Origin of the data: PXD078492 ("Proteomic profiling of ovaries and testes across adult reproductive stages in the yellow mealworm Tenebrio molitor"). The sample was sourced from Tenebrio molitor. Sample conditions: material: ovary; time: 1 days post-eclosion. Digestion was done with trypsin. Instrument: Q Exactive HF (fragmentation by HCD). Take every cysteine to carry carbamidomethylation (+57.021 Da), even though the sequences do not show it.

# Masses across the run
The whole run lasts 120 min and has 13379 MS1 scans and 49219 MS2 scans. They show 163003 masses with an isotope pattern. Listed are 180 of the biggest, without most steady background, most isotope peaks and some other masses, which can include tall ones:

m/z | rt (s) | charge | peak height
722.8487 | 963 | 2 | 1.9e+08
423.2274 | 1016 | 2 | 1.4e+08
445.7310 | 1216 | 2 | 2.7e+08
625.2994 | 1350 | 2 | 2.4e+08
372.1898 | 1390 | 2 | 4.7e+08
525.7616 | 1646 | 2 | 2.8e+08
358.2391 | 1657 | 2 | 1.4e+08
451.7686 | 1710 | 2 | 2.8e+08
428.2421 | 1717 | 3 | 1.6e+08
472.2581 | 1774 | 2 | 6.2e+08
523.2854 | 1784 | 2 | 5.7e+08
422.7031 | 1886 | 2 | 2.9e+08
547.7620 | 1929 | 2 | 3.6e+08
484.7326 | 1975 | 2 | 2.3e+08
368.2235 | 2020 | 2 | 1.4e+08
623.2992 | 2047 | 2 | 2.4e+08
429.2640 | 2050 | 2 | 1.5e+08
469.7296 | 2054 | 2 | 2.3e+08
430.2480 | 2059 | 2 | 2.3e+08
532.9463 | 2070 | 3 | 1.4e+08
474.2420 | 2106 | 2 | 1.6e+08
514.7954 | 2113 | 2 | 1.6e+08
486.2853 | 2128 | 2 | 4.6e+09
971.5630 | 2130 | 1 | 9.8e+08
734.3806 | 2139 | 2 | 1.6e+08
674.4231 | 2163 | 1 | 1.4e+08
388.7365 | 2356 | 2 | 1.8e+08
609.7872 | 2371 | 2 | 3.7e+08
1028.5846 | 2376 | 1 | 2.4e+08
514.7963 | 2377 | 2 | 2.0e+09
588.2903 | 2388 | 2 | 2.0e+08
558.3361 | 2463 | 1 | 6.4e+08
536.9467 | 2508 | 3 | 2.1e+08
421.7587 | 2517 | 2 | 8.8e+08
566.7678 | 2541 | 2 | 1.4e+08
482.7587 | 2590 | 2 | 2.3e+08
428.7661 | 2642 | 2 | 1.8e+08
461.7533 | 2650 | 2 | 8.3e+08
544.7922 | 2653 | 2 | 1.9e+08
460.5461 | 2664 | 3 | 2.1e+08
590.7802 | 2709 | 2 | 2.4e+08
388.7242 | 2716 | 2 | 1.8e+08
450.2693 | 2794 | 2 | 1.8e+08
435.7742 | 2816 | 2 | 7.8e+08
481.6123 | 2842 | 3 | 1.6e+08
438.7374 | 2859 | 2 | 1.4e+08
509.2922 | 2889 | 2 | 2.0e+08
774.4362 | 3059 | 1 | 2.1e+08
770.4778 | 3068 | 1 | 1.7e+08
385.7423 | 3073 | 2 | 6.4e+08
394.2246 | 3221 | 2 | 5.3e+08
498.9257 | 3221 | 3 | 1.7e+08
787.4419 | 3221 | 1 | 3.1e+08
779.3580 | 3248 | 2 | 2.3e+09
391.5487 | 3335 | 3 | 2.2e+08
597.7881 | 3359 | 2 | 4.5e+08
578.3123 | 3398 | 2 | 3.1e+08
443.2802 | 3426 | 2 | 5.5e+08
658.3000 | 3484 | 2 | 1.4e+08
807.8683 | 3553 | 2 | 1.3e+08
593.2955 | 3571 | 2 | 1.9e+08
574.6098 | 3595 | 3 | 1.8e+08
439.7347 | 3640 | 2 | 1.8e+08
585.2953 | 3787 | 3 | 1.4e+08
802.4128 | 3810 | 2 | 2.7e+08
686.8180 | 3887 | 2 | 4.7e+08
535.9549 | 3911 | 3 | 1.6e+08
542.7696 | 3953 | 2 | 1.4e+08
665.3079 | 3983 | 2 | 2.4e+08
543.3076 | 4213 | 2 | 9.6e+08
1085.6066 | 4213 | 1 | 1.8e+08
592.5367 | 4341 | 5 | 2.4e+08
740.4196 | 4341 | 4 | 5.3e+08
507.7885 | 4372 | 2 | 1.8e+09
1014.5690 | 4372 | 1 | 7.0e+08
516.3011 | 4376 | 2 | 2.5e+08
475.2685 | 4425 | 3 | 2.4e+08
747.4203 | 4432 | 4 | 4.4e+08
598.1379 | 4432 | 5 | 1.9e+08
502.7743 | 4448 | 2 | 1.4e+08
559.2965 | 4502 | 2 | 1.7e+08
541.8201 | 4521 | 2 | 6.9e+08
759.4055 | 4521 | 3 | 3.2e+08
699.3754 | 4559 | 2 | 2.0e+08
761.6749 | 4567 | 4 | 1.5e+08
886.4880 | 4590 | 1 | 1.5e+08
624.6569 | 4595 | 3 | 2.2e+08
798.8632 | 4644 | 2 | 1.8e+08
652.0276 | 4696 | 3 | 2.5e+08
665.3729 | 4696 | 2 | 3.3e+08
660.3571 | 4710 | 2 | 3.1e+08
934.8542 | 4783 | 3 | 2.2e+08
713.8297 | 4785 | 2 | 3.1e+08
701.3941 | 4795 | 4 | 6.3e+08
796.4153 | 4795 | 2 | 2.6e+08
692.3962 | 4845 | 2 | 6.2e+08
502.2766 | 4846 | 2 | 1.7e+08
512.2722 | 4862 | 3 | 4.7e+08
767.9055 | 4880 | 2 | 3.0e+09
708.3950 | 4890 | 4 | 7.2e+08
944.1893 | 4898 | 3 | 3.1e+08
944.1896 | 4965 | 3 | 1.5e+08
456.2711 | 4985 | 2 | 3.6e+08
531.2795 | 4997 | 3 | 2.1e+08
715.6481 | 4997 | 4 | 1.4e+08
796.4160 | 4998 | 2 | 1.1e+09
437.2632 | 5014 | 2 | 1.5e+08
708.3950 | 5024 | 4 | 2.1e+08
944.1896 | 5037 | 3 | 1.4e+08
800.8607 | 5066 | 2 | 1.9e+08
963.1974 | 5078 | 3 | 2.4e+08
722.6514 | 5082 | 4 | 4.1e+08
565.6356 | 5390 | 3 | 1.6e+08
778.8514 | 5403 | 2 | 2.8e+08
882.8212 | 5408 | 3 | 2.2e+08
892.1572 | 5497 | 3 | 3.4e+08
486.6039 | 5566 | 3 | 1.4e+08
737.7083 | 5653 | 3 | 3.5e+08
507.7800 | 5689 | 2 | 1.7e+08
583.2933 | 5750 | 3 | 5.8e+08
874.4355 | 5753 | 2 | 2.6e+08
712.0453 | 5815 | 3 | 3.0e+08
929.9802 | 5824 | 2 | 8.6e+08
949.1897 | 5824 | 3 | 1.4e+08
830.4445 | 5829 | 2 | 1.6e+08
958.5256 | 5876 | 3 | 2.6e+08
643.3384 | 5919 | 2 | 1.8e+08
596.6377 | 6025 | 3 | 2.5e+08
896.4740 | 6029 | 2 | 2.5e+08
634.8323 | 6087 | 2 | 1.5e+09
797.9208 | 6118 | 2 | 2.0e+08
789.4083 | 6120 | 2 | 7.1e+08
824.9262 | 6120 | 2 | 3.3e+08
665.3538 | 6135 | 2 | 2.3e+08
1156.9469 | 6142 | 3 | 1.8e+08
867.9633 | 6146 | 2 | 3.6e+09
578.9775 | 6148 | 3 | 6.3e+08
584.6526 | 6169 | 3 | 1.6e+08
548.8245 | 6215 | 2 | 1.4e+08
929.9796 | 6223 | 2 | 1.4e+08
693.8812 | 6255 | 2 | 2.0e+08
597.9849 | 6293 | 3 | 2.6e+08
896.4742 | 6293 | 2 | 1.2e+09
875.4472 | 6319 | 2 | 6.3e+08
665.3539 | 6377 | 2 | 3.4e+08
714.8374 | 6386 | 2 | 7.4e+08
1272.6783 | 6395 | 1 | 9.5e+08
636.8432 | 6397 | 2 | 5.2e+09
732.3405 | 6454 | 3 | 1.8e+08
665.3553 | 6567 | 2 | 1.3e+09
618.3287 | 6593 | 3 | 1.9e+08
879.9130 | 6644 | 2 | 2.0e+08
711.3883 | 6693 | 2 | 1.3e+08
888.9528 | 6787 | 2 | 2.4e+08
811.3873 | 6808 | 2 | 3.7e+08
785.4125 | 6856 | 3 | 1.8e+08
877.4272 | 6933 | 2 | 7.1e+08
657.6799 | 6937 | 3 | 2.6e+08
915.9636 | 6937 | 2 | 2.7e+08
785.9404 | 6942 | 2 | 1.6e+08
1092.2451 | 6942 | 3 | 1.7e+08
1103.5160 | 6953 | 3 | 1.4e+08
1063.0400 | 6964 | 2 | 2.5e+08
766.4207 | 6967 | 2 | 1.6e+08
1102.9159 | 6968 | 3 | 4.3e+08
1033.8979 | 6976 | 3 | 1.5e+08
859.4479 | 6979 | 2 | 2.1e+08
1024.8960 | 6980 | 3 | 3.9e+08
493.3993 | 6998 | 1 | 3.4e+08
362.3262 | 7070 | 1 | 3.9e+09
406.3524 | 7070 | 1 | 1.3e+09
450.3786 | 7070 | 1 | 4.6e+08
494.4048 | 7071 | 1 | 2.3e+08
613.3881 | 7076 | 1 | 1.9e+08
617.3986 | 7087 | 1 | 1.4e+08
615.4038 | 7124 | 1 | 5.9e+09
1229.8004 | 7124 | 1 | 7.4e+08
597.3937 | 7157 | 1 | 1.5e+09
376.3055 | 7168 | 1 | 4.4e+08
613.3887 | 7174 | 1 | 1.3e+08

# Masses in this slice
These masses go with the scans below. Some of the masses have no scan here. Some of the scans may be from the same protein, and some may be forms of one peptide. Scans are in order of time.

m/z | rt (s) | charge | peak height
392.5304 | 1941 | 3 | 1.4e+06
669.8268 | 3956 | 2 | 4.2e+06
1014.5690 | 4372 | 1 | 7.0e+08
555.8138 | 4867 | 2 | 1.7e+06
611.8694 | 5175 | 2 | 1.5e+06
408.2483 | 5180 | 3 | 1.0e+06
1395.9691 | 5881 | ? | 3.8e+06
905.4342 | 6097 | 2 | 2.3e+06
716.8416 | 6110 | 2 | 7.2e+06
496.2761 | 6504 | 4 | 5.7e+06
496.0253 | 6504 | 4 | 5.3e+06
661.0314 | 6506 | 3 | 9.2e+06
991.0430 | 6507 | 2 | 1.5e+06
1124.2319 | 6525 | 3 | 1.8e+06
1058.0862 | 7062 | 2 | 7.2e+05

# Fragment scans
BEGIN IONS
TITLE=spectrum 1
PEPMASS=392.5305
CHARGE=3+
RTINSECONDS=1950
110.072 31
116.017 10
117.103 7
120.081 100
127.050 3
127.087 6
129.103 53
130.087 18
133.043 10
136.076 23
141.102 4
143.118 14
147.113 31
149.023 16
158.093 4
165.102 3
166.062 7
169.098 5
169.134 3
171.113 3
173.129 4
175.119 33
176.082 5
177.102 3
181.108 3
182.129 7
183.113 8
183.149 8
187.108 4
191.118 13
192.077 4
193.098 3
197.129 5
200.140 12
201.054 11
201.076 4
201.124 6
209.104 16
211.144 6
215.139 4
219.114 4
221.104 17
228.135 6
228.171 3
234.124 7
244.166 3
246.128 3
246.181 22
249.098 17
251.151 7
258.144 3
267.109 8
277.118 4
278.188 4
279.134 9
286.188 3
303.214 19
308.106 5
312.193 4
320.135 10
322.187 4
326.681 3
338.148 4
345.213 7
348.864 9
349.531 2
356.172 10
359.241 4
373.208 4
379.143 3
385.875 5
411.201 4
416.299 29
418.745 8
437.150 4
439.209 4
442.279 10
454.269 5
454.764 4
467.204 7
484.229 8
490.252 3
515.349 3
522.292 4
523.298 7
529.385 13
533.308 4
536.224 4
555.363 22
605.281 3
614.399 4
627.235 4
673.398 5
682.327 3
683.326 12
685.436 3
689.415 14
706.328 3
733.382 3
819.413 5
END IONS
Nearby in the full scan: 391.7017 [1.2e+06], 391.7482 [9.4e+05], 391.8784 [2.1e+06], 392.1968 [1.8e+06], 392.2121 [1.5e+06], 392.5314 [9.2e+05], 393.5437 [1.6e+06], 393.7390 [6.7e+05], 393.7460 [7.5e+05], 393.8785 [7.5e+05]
Labelled peaks: y1 +K at 147.113, y2 +V at 246.181, y3++ +D at 181.108, y4 +E at 490.252, y5 +D at 605.281, y6 +T at 706.328, y7 +L at 819.413, b2 +FA at 219.114, b3 +H at 356.172, y1-H2O at 129.103, y1-NH3 at 130.087, y2-H2O at 228.171, a2 at 191.118, internal AHL at 322.187, immonium H at 110.072, immonium F at 120.081
Proposed sequence: FAHLTDEDVK at M+1 (0.98)

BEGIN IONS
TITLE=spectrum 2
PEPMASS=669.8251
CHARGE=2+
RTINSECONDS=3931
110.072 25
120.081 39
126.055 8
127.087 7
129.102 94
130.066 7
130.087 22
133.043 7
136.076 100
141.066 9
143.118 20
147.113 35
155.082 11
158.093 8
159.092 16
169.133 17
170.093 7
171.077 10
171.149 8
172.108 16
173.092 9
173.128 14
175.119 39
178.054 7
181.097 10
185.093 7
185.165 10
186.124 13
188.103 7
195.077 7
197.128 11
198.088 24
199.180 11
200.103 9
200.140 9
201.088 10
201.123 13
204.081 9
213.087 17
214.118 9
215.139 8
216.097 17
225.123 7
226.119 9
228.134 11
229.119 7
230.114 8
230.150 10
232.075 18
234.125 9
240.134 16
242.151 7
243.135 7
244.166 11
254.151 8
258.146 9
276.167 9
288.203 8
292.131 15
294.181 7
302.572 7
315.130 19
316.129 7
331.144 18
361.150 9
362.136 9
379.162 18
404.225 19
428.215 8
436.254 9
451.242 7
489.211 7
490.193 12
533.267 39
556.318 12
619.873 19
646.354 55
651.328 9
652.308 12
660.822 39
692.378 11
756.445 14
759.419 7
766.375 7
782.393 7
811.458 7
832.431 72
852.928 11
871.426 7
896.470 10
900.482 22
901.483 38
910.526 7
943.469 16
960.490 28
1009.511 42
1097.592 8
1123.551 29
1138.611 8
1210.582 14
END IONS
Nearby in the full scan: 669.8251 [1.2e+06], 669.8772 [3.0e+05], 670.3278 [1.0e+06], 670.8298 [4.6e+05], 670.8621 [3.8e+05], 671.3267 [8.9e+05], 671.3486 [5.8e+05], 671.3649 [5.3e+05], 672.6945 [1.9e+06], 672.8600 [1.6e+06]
Labelled peaks: y1 +R at 175.119, y2 +T at 276.167, y3 +Q at 404.225, y4 +E at 533.267, y5 +L at 646.354, y6 +W at 832.431, y7 +Q at 960.490, y8 +Y at 1123.551, y9 +S at 1210.582, b2 +QS at 216.097, b3 +Y at 379.162, y1-NH3 at 158.093, y7-NH3 at 943.469, b2-H2O at 198.088, b3-H2O at 361.150, b3-NH3 at 362.136, b4-H2O at 489.211, b4-NH3 at 490.193, a2 at 188.103, precursor-H2O++ at 660.822, immonium Y at 136.076, immonium W at 159.092
Proposed sequence: QSYQWLEQTR (0.99)

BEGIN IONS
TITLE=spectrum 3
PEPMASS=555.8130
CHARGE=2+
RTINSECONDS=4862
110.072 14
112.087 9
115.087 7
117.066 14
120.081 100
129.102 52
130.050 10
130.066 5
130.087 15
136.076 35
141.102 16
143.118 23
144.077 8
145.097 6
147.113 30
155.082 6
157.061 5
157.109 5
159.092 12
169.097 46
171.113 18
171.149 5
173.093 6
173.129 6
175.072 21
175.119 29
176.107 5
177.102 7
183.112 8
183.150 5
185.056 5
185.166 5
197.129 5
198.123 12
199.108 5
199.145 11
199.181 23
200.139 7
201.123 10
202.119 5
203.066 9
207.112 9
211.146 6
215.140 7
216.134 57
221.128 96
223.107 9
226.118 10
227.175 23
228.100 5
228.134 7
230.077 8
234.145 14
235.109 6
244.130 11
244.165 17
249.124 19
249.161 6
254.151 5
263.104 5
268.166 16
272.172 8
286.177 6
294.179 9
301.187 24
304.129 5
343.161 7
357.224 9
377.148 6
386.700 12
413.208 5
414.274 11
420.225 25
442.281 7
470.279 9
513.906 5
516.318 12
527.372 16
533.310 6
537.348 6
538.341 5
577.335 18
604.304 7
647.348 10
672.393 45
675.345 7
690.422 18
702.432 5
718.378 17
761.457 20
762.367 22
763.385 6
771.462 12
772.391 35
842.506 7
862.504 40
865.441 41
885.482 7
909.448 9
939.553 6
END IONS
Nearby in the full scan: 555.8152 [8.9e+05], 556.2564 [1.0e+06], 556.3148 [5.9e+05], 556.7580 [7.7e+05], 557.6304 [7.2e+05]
Labelled peaks: y1 +K at 147.113, y2 +P at 244.165, y3 +G at 301.187, y4 +L at 414.274, y5 +Y at 577.335, y6 +I at 690.422, y7 +A at 761.457, y8 +T at 862.504, b2 +TF at 249.124, y1-H2O at 129.102, y1-NH3 at 130.087, a2 at 221.128, internal LGP at 268.166, internal TAI at 286.177, immonium F at 120.081, immonium Y at 136.076
Proposed sequence: TFTAIYLGPK (0.99)
Apparently also in the isolation window: DSFDNIWSK/2 at m/z 556.26, with b2 at 203.066, y2 at 234.145, y3 at 420.225, y4 at 533.310, y5 at 647.348, y7 at 909.448

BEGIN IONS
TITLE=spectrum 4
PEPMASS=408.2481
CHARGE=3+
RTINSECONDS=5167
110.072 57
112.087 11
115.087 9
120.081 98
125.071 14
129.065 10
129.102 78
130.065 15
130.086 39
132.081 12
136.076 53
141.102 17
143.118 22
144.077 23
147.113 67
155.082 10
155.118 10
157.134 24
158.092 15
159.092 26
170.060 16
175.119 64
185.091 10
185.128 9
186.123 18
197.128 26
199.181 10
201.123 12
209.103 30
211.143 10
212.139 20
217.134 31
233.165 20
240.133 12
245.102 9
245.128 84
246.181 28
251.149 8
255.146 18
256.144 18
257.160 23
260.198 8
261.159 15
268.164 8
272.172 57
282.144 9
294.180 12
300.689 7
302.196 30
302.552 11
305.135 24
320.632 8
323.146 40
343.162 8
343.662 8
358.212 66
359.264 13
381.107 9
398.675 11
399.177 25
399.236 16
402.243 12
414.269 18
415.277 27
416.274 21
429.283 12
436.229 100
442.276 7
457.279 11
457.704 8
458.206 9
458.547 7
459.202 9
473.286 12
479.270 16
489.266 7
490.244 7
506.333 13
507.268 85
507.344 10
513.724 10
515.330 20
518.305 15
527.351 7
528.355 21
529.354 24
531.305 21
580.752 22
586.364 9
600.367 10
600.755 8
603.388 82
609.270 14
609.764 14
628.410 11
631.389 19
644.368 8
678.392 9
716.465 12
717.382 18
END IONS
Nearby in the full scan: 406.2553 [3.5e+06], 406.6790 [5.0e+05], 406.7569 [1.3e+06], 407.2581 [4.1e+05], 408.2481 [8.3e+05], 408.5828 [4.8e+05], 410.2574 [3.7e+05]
Labelled peaks: y1 +K at 147.113, y2 +V at 246.181, y3 +I at 359.264, y4 +F at 506.333, y5 +P at 603.388, y5++ at 302.196, y6 +L at 716.465, b2 +HA at 209.103, b3 +N at 323.146, b4 +L at 436.229, b5 +A at 507.268, y1-H2O at 129.102, y1-NH3 at 130.086, y5-NH3 at 586.364, b3-H2O at 305.135, b5-NH3 at 490.244, b5-H2O++ at 245.128, a5 at 479.270, precursor-H2O+++ at 402.243, internal LPF at 358.212, internal PFIV at 457.279, immonium H at 110.072, immonium F at 120.081
Proposed sequence: HANLALPFIVK (0.99)

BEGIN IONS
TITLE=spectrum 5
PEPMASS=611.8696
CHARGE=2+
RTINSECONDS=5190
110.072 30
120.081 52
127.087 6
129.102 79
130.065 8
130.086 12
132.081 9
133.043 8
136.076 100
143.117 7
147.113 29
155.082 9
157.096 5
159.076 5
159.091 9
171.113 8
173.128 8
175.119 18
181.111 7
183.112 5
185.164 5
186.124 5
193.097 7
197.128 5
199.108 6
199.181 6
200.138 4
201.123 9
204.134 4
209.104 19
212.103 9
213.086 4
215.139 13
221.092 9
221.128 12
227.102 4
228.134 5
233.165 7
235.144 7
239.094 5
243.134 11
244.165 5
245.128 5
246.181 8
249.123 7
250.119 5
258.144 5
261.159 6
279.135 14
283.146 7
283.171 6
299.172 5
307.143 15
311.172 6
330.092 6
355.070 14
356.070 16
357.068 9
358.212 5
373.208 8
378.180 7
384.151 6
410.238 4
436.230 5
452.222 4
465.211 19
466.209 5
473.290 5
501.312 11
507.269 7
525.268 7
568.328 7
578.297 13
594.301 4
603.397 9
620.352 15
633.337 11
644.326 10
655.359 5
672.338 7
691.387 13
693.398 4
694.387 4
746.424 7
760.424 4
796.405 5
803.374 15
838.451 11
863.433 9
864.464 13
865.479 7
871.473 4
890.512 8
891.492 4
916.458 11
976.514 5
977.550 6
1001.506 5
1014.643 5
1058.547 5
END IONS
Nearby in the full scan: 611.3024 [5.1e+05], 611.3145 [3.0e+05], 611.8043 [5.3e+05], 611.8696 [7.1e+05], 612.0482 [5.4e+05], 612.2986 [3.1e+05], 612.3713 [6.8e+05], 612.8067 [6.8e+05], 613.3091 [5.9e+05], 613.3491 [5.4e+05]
The same neutral mass as scan 4, in a different charge state and at about the same time. Recurring here: that scan's b2, b4, b5, y1, y2 and y5.
Labelled peaks: y1 +K at 147.113, y2 +V at 246.181, y5 +PFI at 603.397, y9 at 1014.643, b2 +HA at 209.104, b4 +NL at 436.230, b5 +A at 507.269, b6 +L at 620.352, b8 +PF at 864.464, b9 +I at 977.550, y1-H2O at 129.102, y1-NH3 at 130.086, b5-H2O++ at 245.128, a2 at 181.111, internal ANL at 299.172, internal LPF at 358.212, immonium H at 110.072, immonium F at 120.081
Proposed sequence: HANLALPFIVK (0.99)

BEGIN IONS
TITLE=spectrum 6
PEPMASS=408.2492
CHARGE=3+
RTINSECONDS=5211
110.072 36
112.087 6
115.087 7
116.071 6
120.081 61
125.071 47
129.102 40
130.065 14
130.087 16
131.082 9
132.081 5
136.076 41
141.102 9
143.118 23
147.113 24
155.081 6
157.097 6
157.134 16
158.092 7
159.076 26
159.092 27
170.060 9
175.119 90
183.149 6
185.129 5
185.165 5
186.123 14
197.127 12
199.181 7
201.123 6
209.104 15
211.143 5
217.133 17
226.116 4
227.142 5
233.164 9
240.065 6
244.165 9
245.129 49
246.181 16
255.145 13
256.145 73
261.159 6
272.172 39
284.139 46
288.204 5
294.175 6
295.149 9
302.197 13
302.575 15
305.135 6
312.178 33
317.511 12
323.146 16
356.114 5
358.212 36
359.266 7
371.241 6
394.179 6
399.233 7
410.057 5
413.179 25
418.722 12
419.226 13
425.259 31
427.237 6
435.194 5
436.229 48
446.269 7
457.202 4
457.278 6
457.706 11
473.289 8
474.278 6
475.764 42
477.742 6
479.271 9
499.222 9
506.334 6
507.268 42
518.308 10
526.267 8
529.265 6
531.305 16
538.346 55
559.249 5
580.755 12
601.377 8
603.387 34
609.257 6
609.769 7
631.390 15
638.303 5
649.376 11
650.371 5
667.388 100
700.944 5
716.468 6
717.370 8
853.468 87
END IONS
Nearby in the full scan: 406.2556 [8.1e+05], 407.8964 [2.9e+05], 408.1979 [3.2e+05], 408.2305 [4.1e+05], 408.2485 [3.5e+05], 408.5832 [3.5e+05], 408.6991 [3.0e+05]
Same neutral mass as scan 5, at another charge and at about the same time. Recurring here: scan 5's b2, b4, b5, y1, y2 and y5.
Labelled peaks: y1 +K at 147.113, y2 +V at 246.181, y3 +I at 359.266, y4 +F at 506.334, y5 +P at 603.387, y5++ at 302.197, y6 +L at 716.468, b2 +HA at 209.104, b3 +N at 323.146, b4 +L at 436.229, b5 +A at 507.268, y1-H2O at 129.102, y1-NH3 at 130.087, b3-H2O at 305.135, b5-H2O++ at 245.129, a3 at 295.149, a5 at 479.271, internal LPF at 358.212, internal PFIV at 457.278, immonium H at 110.072, immonium F at 120.081
Proposed sequence: HANLALPFIVK (0.99)

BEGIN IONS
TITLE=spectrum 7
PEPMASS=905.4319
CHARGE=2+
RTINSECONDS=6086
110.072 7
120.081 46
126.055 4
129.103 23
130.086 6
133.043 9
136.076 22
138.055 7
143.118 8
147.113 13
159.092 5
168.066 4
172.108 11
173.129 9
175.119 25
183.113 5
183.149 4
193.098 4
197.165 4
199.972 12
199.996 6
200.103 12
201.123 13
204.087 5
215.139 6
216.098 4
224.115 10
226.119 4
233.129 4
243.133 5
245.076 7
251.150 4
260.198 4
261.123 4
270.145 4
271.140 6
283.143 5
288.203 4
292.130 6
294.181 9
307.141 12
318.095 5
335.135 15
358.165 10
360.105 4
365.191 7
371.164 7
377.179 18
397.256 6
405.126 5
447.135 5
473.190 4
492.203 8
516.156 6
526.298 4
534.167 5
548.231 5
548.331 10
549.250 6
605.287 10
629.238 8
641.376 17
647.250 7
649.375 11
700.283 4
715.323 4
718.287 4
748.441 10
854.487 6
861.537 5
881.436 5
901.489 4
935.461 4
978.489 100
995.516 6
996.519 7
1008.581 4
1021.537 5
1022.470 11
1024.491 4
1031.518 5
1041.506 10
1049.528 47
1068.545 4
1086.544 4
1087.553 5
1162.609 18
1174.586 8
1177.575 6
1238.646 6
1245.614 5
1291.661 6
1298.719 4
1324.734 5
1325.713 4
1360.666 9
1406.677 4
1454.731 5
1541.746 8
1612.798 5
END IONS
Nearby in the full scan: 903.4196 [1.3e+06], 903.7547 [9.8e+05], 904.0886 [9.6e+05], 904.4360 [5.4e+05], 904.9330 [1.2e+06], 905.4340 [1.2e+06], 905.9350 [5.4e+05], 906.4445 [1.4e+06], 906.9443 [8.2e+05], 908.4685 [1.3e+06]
Labelled peaks: y1 +R at 175.119, y3 +SD at 377.179, y4 +D at 492.203, y5 +L at 605.287, y7 +YI at 881.436, y8 +P at 978.489, y9 +A at 1049.528, y10 +L at 1162.609, y11 +E at 1291.661, y12 +D at 1406.677, b2 +LS at 201.123, b6 at 647.250, y9-H2O at 1031.518, b2-H2O at 183.113, b3-H2O at 270.145, b6-H2O at 629.238, a2 at 173.129, internal SDD at 318.095, internal DDE at 360.105, internal SSDD at 405.126, internal SDDE at 447.135, internal DDEL at 473.190, immonium Y at 136.076
Proposed sequence: LSSDDELAPYILDSDR at M+1 (0.99)

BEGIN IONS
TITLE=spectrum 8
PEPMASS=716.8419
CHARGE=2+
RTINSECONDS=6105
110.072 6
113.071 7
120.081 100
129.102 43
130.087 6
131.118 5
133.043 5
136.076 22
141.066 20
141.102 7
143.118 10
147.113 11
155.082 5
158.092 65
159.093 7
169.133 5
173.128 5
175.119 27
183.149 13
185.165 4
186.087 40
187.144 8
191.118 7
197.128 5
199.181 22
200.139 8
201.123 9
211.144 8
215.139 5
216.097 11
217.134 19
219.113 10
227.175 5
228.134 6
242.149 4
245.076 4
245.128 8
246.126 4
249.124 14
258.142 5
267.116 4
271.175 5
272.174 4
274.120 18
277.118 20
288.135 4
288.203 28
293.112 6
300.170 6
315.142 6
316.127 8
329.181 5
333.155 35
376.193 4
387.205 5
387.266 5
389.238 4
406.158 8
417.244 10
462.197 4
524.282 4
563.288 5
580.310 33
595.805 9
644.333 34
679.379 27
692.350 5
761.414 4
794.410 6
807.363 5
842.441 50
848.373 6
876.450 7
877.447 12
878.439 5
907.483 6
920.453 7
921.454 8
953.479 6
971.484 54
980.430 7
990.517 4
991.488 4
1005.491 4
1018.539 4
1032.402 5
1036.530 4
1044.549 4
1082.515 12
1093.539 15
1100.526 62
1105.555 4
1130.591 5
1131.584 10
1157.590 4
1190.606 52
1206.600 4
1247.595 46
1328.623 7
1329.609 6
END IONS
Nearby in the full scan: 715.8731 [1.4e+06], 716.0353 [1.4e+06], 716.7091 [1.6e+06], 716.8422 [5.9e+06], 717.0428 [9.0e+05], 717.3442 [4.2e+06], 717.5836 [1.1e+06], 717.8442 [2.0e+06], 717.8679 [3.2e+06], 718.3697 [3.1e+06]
Labelled peaks: y1 +R at 175.119, y2 +L at 288.203, y3 +E at 417.244, y4 +Y at 580.310, y5 +V at 679.379, y6 +Y at 842.441, y7 +E at 971.484, y8 +E at 1100.526, y9 +F at 1247.595, b2 +NA at 186.087, b3 +F at 333.155, b4 +E at 462.197, y2-NH3 at 271.175, y4-NH3 at 563.288, y7-H2O at 953.479, y8-H2O at 1082.515, b3-H2O at 315.142, b3-NH3 at 316.127, a2 at 158.092, internal AF-CO at 191.118, internal AF at 219.113, internal FE-CO at 249.124, internal FE at 277.118, internal EY at 293.112, internal FEE at 406.158, immonium F at 120.081, immonium Y at 136.076
Proposed sequence: NAFEEYVYELR (0.99)

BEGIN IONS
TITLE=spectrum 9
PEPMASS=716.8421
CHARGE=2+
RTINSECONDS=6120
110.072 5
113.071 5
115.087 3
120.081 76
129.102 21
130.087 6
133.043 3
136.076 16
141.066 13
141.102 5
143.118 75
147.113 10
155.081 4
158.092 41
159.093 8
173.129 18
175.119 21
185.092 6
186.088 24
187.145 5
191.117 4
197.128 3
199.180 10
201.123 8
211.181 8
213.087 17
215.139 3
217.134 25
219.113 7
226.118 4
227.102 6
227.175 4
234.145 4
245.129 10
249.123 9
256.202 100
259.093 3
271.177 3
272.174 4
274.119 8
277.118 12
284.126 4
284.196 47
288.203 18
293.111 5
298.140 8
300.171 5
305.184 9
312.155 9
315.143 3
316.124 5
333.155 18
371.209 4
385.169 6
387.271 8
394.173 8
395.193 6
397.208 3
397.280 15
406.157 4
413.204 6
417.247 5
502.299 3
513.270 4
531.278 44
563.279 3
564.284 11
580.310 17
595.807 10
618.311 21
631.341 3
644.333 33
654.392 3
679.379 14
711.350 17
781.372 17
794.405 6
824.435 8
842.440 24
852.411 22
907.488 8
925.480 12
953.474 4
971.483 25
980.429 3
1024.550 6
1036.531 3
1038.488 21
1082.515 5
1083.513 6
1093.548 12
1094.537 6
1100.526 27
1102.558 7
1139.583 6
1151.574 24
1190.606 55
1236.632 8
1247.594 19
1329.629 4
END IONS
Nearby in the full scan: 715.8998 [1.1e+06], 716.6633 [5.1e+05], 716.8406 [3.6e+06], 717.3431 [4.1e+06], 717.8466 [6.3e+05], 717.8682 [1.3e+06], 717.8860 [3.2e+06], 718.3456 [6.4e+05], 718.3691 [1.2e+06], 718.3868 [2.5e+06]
Same precursor as scan 8 and at about the same time. Recurring here: that scan's y2, y3, y4, y5, y6, y7, y8 and y9.
Labelled peaks: y1 +R at 175.119, y2 +L at 288.203, y3 +E at 417.247, y4 +Y at 580.310, y5 +V at 679.379, y6 +Y at 842.440, y7 +E at 971.483, y8 +E at 1100.526, y9 +F at 1247.594, b2 +NA at 186.088, b3 +F at 333.155, y2-NH3 at 271.177, y4-NH3 at 563.279, y6-H2O at 824.435, y7-H2O at 953.474, y8-H2O at 1082.515, b3-H2O at 315.143, a2 at 158.092, immonium F at 120.081, immonium Y at 136.076, y8-H2O M+1 at 1083.513
Proposed sequence: NAFEEYVYELR (0.99)

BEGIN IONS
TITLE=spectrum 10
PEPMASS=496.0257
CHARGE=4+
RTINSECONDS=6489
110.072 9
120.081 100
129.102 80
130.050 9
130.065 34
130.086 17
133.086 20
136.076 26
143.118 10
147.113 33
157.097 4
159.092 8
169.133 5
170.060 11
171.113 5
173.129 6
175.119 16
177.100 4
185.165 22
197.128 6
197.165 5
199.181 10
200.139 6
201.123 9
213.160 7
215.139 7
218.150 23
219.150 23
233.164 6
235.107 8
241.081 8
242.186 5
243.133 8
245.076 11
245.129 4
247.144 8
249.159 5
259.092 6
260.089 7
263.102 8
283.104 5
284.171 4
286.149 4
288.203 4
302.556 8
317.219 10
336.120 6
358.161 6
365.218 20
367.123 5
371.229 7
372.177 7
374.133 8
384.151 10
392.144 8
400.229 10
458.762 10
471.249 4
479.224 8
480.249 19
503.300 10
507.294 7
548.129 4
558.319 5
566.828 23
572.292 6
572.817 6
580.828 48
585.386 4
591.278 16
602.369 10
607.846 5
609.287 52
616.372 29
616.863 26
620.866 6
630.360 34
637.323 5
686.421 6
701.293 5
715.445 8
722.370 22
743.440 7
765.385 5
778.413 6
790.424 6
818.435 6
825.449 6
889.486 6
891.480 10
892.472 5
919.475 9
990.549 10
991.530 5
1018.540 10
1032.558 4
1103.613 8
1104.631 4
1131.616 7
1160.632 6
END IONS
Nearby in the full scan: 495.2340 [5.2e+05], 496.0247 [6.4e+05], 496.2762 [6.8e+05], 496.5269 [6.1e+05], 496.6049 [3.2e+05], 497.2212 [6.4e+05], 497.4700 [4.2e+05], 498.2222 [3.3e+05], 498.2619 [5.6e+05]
Labelled peaks: y1 +K at 147.113, y2 +A at 218.150, y3 +F at 365.218, y4 +D at 480.249, y5 +E at 609.287, y6 +I at 722.370, b2 +KI at 242.186, b3 +E at 371.229, b7++ at 458.762, b8++ +P at 507.294, b9++ +F at 580.828, b10++ +V at 630.360, y1-H2O at 129.102, y1-NH3 at 130.086, y2-H2O at 200.139, y2-NH3 at 201.123, y5-H2O at 591.278, internal IED at 358.161, internal EDF-H2O at 374.133, internal EDF at 392.144, immonium F at 120.081
Proposed sequence: KIEFELRPFVIEDFAK (0.99)

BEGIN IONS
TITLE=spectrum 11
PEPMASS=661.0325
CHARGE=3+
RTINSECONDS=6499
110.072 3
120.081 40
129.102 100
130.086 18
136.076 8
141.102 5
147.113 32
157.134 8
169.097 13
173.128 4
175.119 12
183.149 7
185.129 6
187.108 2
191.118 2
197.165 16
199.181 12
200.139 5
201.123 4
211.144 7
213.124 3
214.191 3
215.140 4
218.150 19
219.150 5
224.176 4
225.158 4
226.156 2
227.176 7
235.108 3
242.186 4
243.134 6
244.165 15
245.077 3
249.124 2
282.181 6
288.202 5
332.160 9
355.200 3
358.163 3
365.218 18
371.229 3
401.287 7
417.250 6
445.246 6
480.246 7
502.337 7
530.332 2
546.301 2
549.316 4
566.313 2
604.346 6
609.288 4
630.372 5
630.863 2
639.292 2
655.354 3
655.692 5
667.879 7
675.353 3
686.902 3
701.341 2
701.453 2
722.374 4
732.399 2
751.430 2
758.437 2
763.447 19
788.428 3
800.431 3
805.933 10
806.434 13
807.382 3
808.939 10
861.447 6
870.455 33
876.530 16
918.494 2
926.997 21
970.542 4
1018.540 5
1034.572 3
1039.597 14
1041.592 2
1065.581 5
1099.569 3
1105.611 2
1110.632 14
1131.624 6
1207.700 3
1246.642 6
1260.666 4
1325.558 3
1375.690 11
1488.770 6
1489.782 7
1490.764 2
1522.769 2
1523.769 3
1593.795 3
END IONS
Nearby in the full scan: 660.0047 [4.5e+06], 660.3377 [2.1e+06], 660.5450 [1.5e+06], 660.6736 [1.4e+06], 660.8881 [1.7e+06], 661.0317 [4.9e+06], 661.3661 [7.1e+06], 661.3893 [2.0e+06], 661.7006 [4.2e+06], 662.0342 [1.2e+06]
Same neutral mass as scan 10, in a different charge state and at about the same time. The peaks in common include that scan's b2, b3, y1, y2, y3, y4, y5 and y6.
Labelled peaks: y1 +K at 147.113, y2 +A at 218.150, y3 +F at 365.218, y4 +D at 480.246, y5 +E at 609.288, y6 +I at 722.374, y11++ at 667.879, y12++ +E at 732.399, y13++ +F at 805.933, y14++ +E at 870.455, y15++ +I at 926.997, b2 +KI at 242.186, b3 +E at 371.229, b11++ at 686.902, b12++ +E at 751.430, b13++ +D at 808.939, y1-H2O at 129.102, y1-NH3 at 130.086, y2-H2O at 200.139, y2-NH3 at 201.123, y14-H2O++ at 861.447, b2-H2O at 224.176, b2-NH3 at 225.158, b13-NH3++ at 800.431, a2 at 214.191, precursor-NH3+++ at 655.354, internal IED at 358.163, internal FELR at 546.301, immonium F at 120.081, precursor-NH3+++ M+1 at 655.692, y13++ M+1 at 806.434
Proposed sequence: KIEFELRPFVIEDFAK (0.99)

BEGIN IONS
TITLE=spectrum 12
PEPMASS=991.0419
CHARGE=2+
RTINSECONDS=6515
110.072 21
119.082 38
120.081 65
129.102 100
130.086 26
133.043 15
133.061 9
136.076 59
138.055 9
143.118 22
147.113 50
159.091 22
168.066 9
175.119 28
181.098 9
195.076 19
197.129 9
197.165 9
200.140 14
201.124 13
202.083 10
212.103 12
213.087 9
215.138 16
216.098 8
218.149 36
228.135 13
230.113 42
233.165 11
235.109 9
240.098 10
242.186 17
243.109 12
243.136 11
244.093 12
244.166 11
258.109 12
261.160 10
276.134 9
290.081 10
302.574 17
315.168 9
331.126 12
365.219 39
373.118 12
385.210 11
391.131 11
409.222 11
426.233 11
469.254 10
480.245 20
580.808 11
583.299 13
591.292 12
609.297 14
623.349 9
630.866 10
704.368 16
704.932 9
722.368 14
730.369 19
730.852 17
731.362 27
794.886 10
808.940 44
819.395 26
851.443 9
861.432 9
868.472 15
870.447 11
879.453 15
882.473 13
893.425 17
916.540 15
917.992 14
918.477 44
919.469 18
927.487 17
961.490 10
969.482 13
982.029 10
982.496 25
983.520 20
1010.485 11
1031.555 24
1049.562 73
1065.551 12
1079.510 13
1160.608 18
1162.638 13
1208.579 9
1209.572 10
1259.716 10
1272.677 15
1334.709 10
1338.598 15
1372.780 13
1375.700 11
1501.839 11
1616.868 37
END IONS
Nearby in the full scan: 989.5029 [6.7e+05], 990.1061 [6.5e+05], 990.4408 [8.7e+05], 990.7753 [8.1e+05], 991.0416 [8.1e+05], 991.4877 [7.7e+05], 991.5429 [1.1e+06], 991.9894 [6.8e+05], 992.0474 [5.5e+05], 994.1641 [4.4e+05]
Same neutral mass as scan 10, at another charge and at about the same time. Shared peaks include that scan's b2, y1, y2, y3, y4 and y6.
Labelled peaks: y1 +K at 147.113, y2 +A at 218.149, y3 +F at 365.219, y4 +D at 480.245, y6 +IE at 722.368, y9 +PFV at 1065.551, y14++ at 870.447, b2 +KI at 242.186, b10 at 1259.716, b12 +IE at 1501.839, b13 +D at 1616.868, b13++ at 808.940, b14++ +F at 882.473, b15++ +A at 917.992, y1-H2O at 129.102, y1-NH3 at 130.086, y2-H2O at 200.140, y2-NH3 at 201.124, y6-H2O at 704.368, y15-NH3++ at 918.477, precursor-H2O++ at 982.029, immonium F at 120.081
Proposed sequence: KIEFELRPFVIEDFAK (0.99)

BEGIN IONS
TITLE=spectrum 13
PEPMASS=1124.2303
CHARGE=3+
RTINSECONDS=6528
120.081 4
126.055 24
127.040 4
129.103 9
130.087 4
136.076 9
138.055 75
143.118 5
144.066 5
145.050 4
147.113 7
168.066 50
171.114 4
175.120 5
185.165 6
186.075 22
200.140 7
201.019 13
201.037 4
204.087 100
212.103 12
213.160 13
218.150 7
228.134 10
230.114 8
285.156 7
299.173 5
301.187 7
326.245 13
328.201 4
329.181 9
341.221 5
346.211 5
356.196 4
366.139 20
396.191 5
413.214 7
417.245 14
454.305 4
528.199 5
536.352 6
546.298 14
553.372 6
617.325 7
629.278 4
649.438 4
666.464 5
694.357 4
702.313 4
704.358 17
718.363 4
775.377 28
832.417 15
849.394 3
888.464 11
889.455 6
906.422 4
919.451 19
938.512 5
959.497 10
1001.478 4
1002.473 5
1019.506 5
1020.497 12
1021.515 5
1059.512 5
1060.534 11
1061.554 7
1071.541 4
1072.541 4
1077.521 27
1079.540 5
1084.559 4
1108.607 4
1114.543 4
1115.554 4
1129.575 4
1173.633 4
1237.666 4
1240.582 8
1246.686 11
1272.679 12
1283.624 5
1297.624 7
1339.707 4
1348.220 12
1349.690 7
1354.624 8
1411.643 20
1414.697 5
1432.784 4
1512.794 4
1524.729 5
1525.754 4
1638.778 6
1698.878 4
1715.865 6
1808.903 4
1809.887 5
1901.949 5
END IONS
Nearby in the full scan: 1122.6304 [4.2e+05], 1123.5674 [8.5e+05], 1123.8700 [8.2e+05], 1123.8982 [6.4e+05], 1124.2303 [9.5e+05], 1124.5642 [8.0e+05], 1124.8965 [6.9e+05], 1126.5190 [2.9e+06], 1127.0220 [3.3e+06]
Labelled peaks: y1 +K at 147.113, y4 +YHV at 546.298, y6 +GD at 718.363, y7 +G at 775.377, y8 +L at 888.464, y9 +A at 959.497, y10 +T at 1060.534, y11 +L at 1173.633, y15 at 1512.794, y17 +GE at 1698.878, b2 +VL at 213.160, b3 +L at 326.245, b5 +LN at 553.372, b6 +L at 666.464, y1-H2O at 129.103, y1-NH3 at 130.087, y18-H2O at 1808.903, y18-NH3 at 1809.887, b5-NH3 at 536.352, b6-NH3 at 649.438, a2 at 185.165, oxonium HexNAc fragment at 138.055, oxonium HexNAc fragment at 144.066, oxonium HexNAc-2H2O at 168.066, oxonium HexNAc-H2O at 186.075, oxonium HexNAc at 204.087, oxonium HexHexNAc at 366.139, oxonium Hex2HexNAc at 528.199, Y0++ at 1246.686, Y1++ at 1348.220, internal LG-CO at 143.118, internal LG at 171.114, internal LN-CO at 200.140, internal LN at 228.134, internal LQG at 299.173, internal NLT at 329.181, internal LLN at 341.221, internal NLQ at 356.196, internal NLQG at 413.214, internal LLLN at 454.305, immonium Y at 136.076
Proposed sequence: VLLLNLQGEGPANLTALGGDYHVK with an N-glycan of about 876 Da, composition not settled, taking the precursor as the M+2 isotope peak (0.90)

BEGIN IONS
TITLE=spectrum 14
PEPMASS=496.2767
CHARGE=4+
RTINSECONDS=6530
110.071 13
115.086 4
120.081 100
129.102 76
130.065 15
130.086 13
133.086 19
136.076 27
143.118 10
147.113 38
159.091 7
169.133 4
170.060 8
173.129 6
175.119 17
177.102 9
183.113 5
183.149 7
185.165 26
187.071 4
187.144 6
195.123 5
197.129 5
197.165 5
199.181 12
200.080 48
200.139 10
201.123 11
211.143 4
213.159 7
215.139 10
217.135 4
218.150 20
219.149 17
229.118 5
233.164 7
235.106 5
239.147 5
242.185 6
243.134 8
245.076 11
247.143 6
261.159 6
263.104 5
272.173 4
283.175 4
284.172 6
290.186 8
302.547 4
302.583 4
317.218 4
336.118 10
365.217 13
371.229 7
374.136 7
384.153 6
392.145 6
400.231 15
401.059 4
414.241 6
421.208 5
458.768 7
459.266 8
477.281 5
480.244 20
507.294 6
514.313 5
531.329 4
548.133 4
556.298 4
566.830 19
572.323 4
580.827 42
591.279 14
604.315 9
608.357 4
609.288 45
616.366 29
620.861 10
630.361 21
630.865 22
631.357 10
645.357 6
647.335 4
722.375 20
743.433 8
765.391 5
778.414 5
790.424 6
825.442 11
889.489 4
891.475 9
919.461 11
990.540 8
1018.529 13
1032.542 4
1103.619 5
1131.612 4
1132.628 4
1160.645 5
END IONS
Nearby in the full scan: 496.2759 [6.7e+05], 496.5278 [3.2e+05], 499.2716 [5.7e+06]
Labelled peaks: y1 +K at 147.113, y2 +A at 218.150, y3 +F at 365.217, y3++ at 183.113, y4 +D at 480.244, y5 +E at 609.288, y6 +I at 722.375, b2 +KI at 242.185, b3 +E at 371.229, b5 +FE at 647.335, b7++ +LR at 458.768, b8++ +P at 507.294, b9 +F at 1160.645, b9++ at 580.827, b10++ +V at 630.361, y1-H2O at 129.102, y1-NH3 at 130.086, y2-H2O at 200.139, y2-NH3 at 201.123, y5-H2O at 591.279, internal EDF-H2O at 374.136, internal EDF at 392.145, internal LRPF at 514.313, immonium F at 120.081, b7++ M+1 at 459.266, b10++ M+1 at 630.865
Proposed sequence: KIEFELRPFVIEDFAK at M+1 (0.99)

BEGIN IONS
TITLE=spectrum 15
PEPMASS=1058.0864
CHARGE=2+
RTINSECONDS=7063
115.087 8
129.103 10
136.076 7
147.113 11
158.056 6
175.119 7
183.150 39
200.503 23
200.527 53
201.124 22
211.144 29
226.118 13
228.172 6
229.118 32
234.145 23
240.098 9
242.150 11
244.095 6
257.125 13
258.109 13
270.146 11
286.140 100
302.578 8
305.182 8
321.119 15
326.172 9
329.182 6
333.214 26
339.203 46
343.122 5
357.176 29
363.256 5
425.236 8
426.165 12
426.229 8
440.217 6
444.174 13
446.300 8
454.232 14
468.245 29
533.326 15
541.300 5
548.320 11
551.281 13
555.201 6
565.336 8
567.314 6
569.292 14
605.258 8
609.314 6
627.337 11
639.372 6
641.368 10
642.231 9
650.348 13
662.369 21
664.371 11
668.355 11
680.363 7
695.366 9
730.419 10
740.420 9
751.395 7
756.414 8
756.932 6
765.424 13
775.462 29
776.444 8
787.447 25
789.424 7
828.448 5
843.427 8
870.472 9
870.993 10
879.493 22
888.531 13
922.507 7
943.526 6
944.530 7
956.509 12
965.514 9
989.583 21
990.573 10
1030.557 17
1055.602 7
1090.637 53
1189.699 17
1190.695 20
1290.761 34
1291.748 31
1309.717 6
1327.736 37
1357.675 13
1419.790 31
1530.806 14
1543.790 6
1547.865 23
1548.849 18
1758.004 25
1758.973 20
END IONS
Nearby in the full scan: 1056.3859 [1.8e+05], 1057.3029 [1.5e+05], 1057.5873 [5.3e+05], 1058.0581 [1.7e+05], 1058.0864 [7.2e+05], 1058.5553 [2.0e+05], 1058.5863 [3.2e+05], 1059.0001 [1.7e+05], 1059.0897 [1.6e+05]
Labelled peaks: y1 +K at 147.113, y2 +S at 234.145, y3 +V at 333.214, y4 +I at 446.300, y5 +S at 533.326, y6 +E at 662.369, y7 +I at 775.462, y8 +I at 888.531, y9 +T at 989.583, y10 +T at 1090.637, y11 +V at 1189.699, y12 +T at 1290.761, y13 +E at 1419.790, y14 +Q at 1547.865, y16 +PI at 1758.004, y16++ at 879.493, y18++ +GA at 943.526, b2 +DL at 229.118, b3 +G at 286.140, b4 +A at 357.176, b5 +P at 454.232, b6 +I at 567.314, b7 +Q at 695.366, y1-H2O at 129.103, y14-NH3 at 1530.806, y14-H2O++ at 765.424, y16-NH3++ at 870.993, a2 at 201.124, a4 at 329.182, internal PI-CO at 183.150, internal PI at 211.144, internal GAP at 226.118, internal QE-H2O at 240.098, internal IQ at 242.150, internal QE at 258.109, internal PIQ at 339.203, internal PIQE at 468.245, internal PIQET at 569.292, y11 M+1 at 1190.695
Proposed sequence: DLGAPIQETVTTIIESIVSK at M+1 (0.99)

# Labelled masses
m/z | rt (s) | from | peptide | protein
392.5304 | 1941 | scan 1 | FAHLTDEDVK at M+1 | Uncharacterized protein (A0A8J6HTK4)
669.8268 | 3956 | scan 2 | QSYQWLEQTR | Uncharacterized protein (A0A8J6HTK4)
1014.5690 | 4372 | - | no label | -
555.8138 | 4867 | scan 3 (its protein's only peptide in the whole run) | TFTAIYLGPK | Peptidase S9 prolyl oligopeptidase catalytic domain-containing protein (A0A8J6LI41) (rests on one peptide)
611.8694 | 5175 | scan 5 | HANLALPFIVK | Protein takeout (A0A8J6LP58)
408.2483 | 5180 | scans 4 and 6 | HANLALPFIVK | Protein takeout (A0A8J6LP58)
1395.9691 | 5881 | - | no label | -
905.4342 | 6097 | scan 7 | LSSDDELAPYILDSDR at M+1 | Uncharacterized protein (A0A8J6HTK4)
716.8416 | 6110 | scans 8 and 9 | NAFEEYVYELR | Uncharacterized protein (A0A8J6HTK4)
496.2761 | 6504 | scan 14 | KIEFELRPFVIEDFAK at M+1 | Uncharacterized protein (A0A8J6HTK4)
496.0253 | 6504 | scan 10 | KIEFELRPFVIEDFAK | Uncharacterized protein (A0A8J6HTK4)
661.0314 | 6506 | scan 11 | KIEFELRPFVIEDFAK | Uncharacterized protein (A0A8J6HTK4)
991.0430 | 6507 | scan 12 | KIEFELRPFVIEDFAK | Uncharacterized protein (A0A8J6HTK4)
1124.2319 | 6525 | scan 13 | VLLLNLQGEGPANLTALGGDYHVK, glycosylated (about 876 Da of glycan, composition uncertain), taking the precursor as the M+2 isotope peak | Protein takeout (A0A8J6LP58)
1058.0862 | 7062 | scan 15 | DLGAPIQETVTTIIESIVSK at M+1 | Protein takeout (A0A8J6LP58)

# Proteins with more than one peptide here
- Scans 1, 2, 7, 8, 9, 10, 11, 12 and 14: 5 peptides of Uncharacterized protein (GEV33_003413, A0A8J6HTK4). These scans cover residues 401-411, 414-429, 473-488, 507-516 and 524-533 of its 616 residues.
- Scans 4, 5, 6, 13 and 15: 3 peptides of Protein takeout (GEV33_002717, A0A8J6LP58). These scans cover residues 389-399, 804-827 and 887-906 of its 919 residues.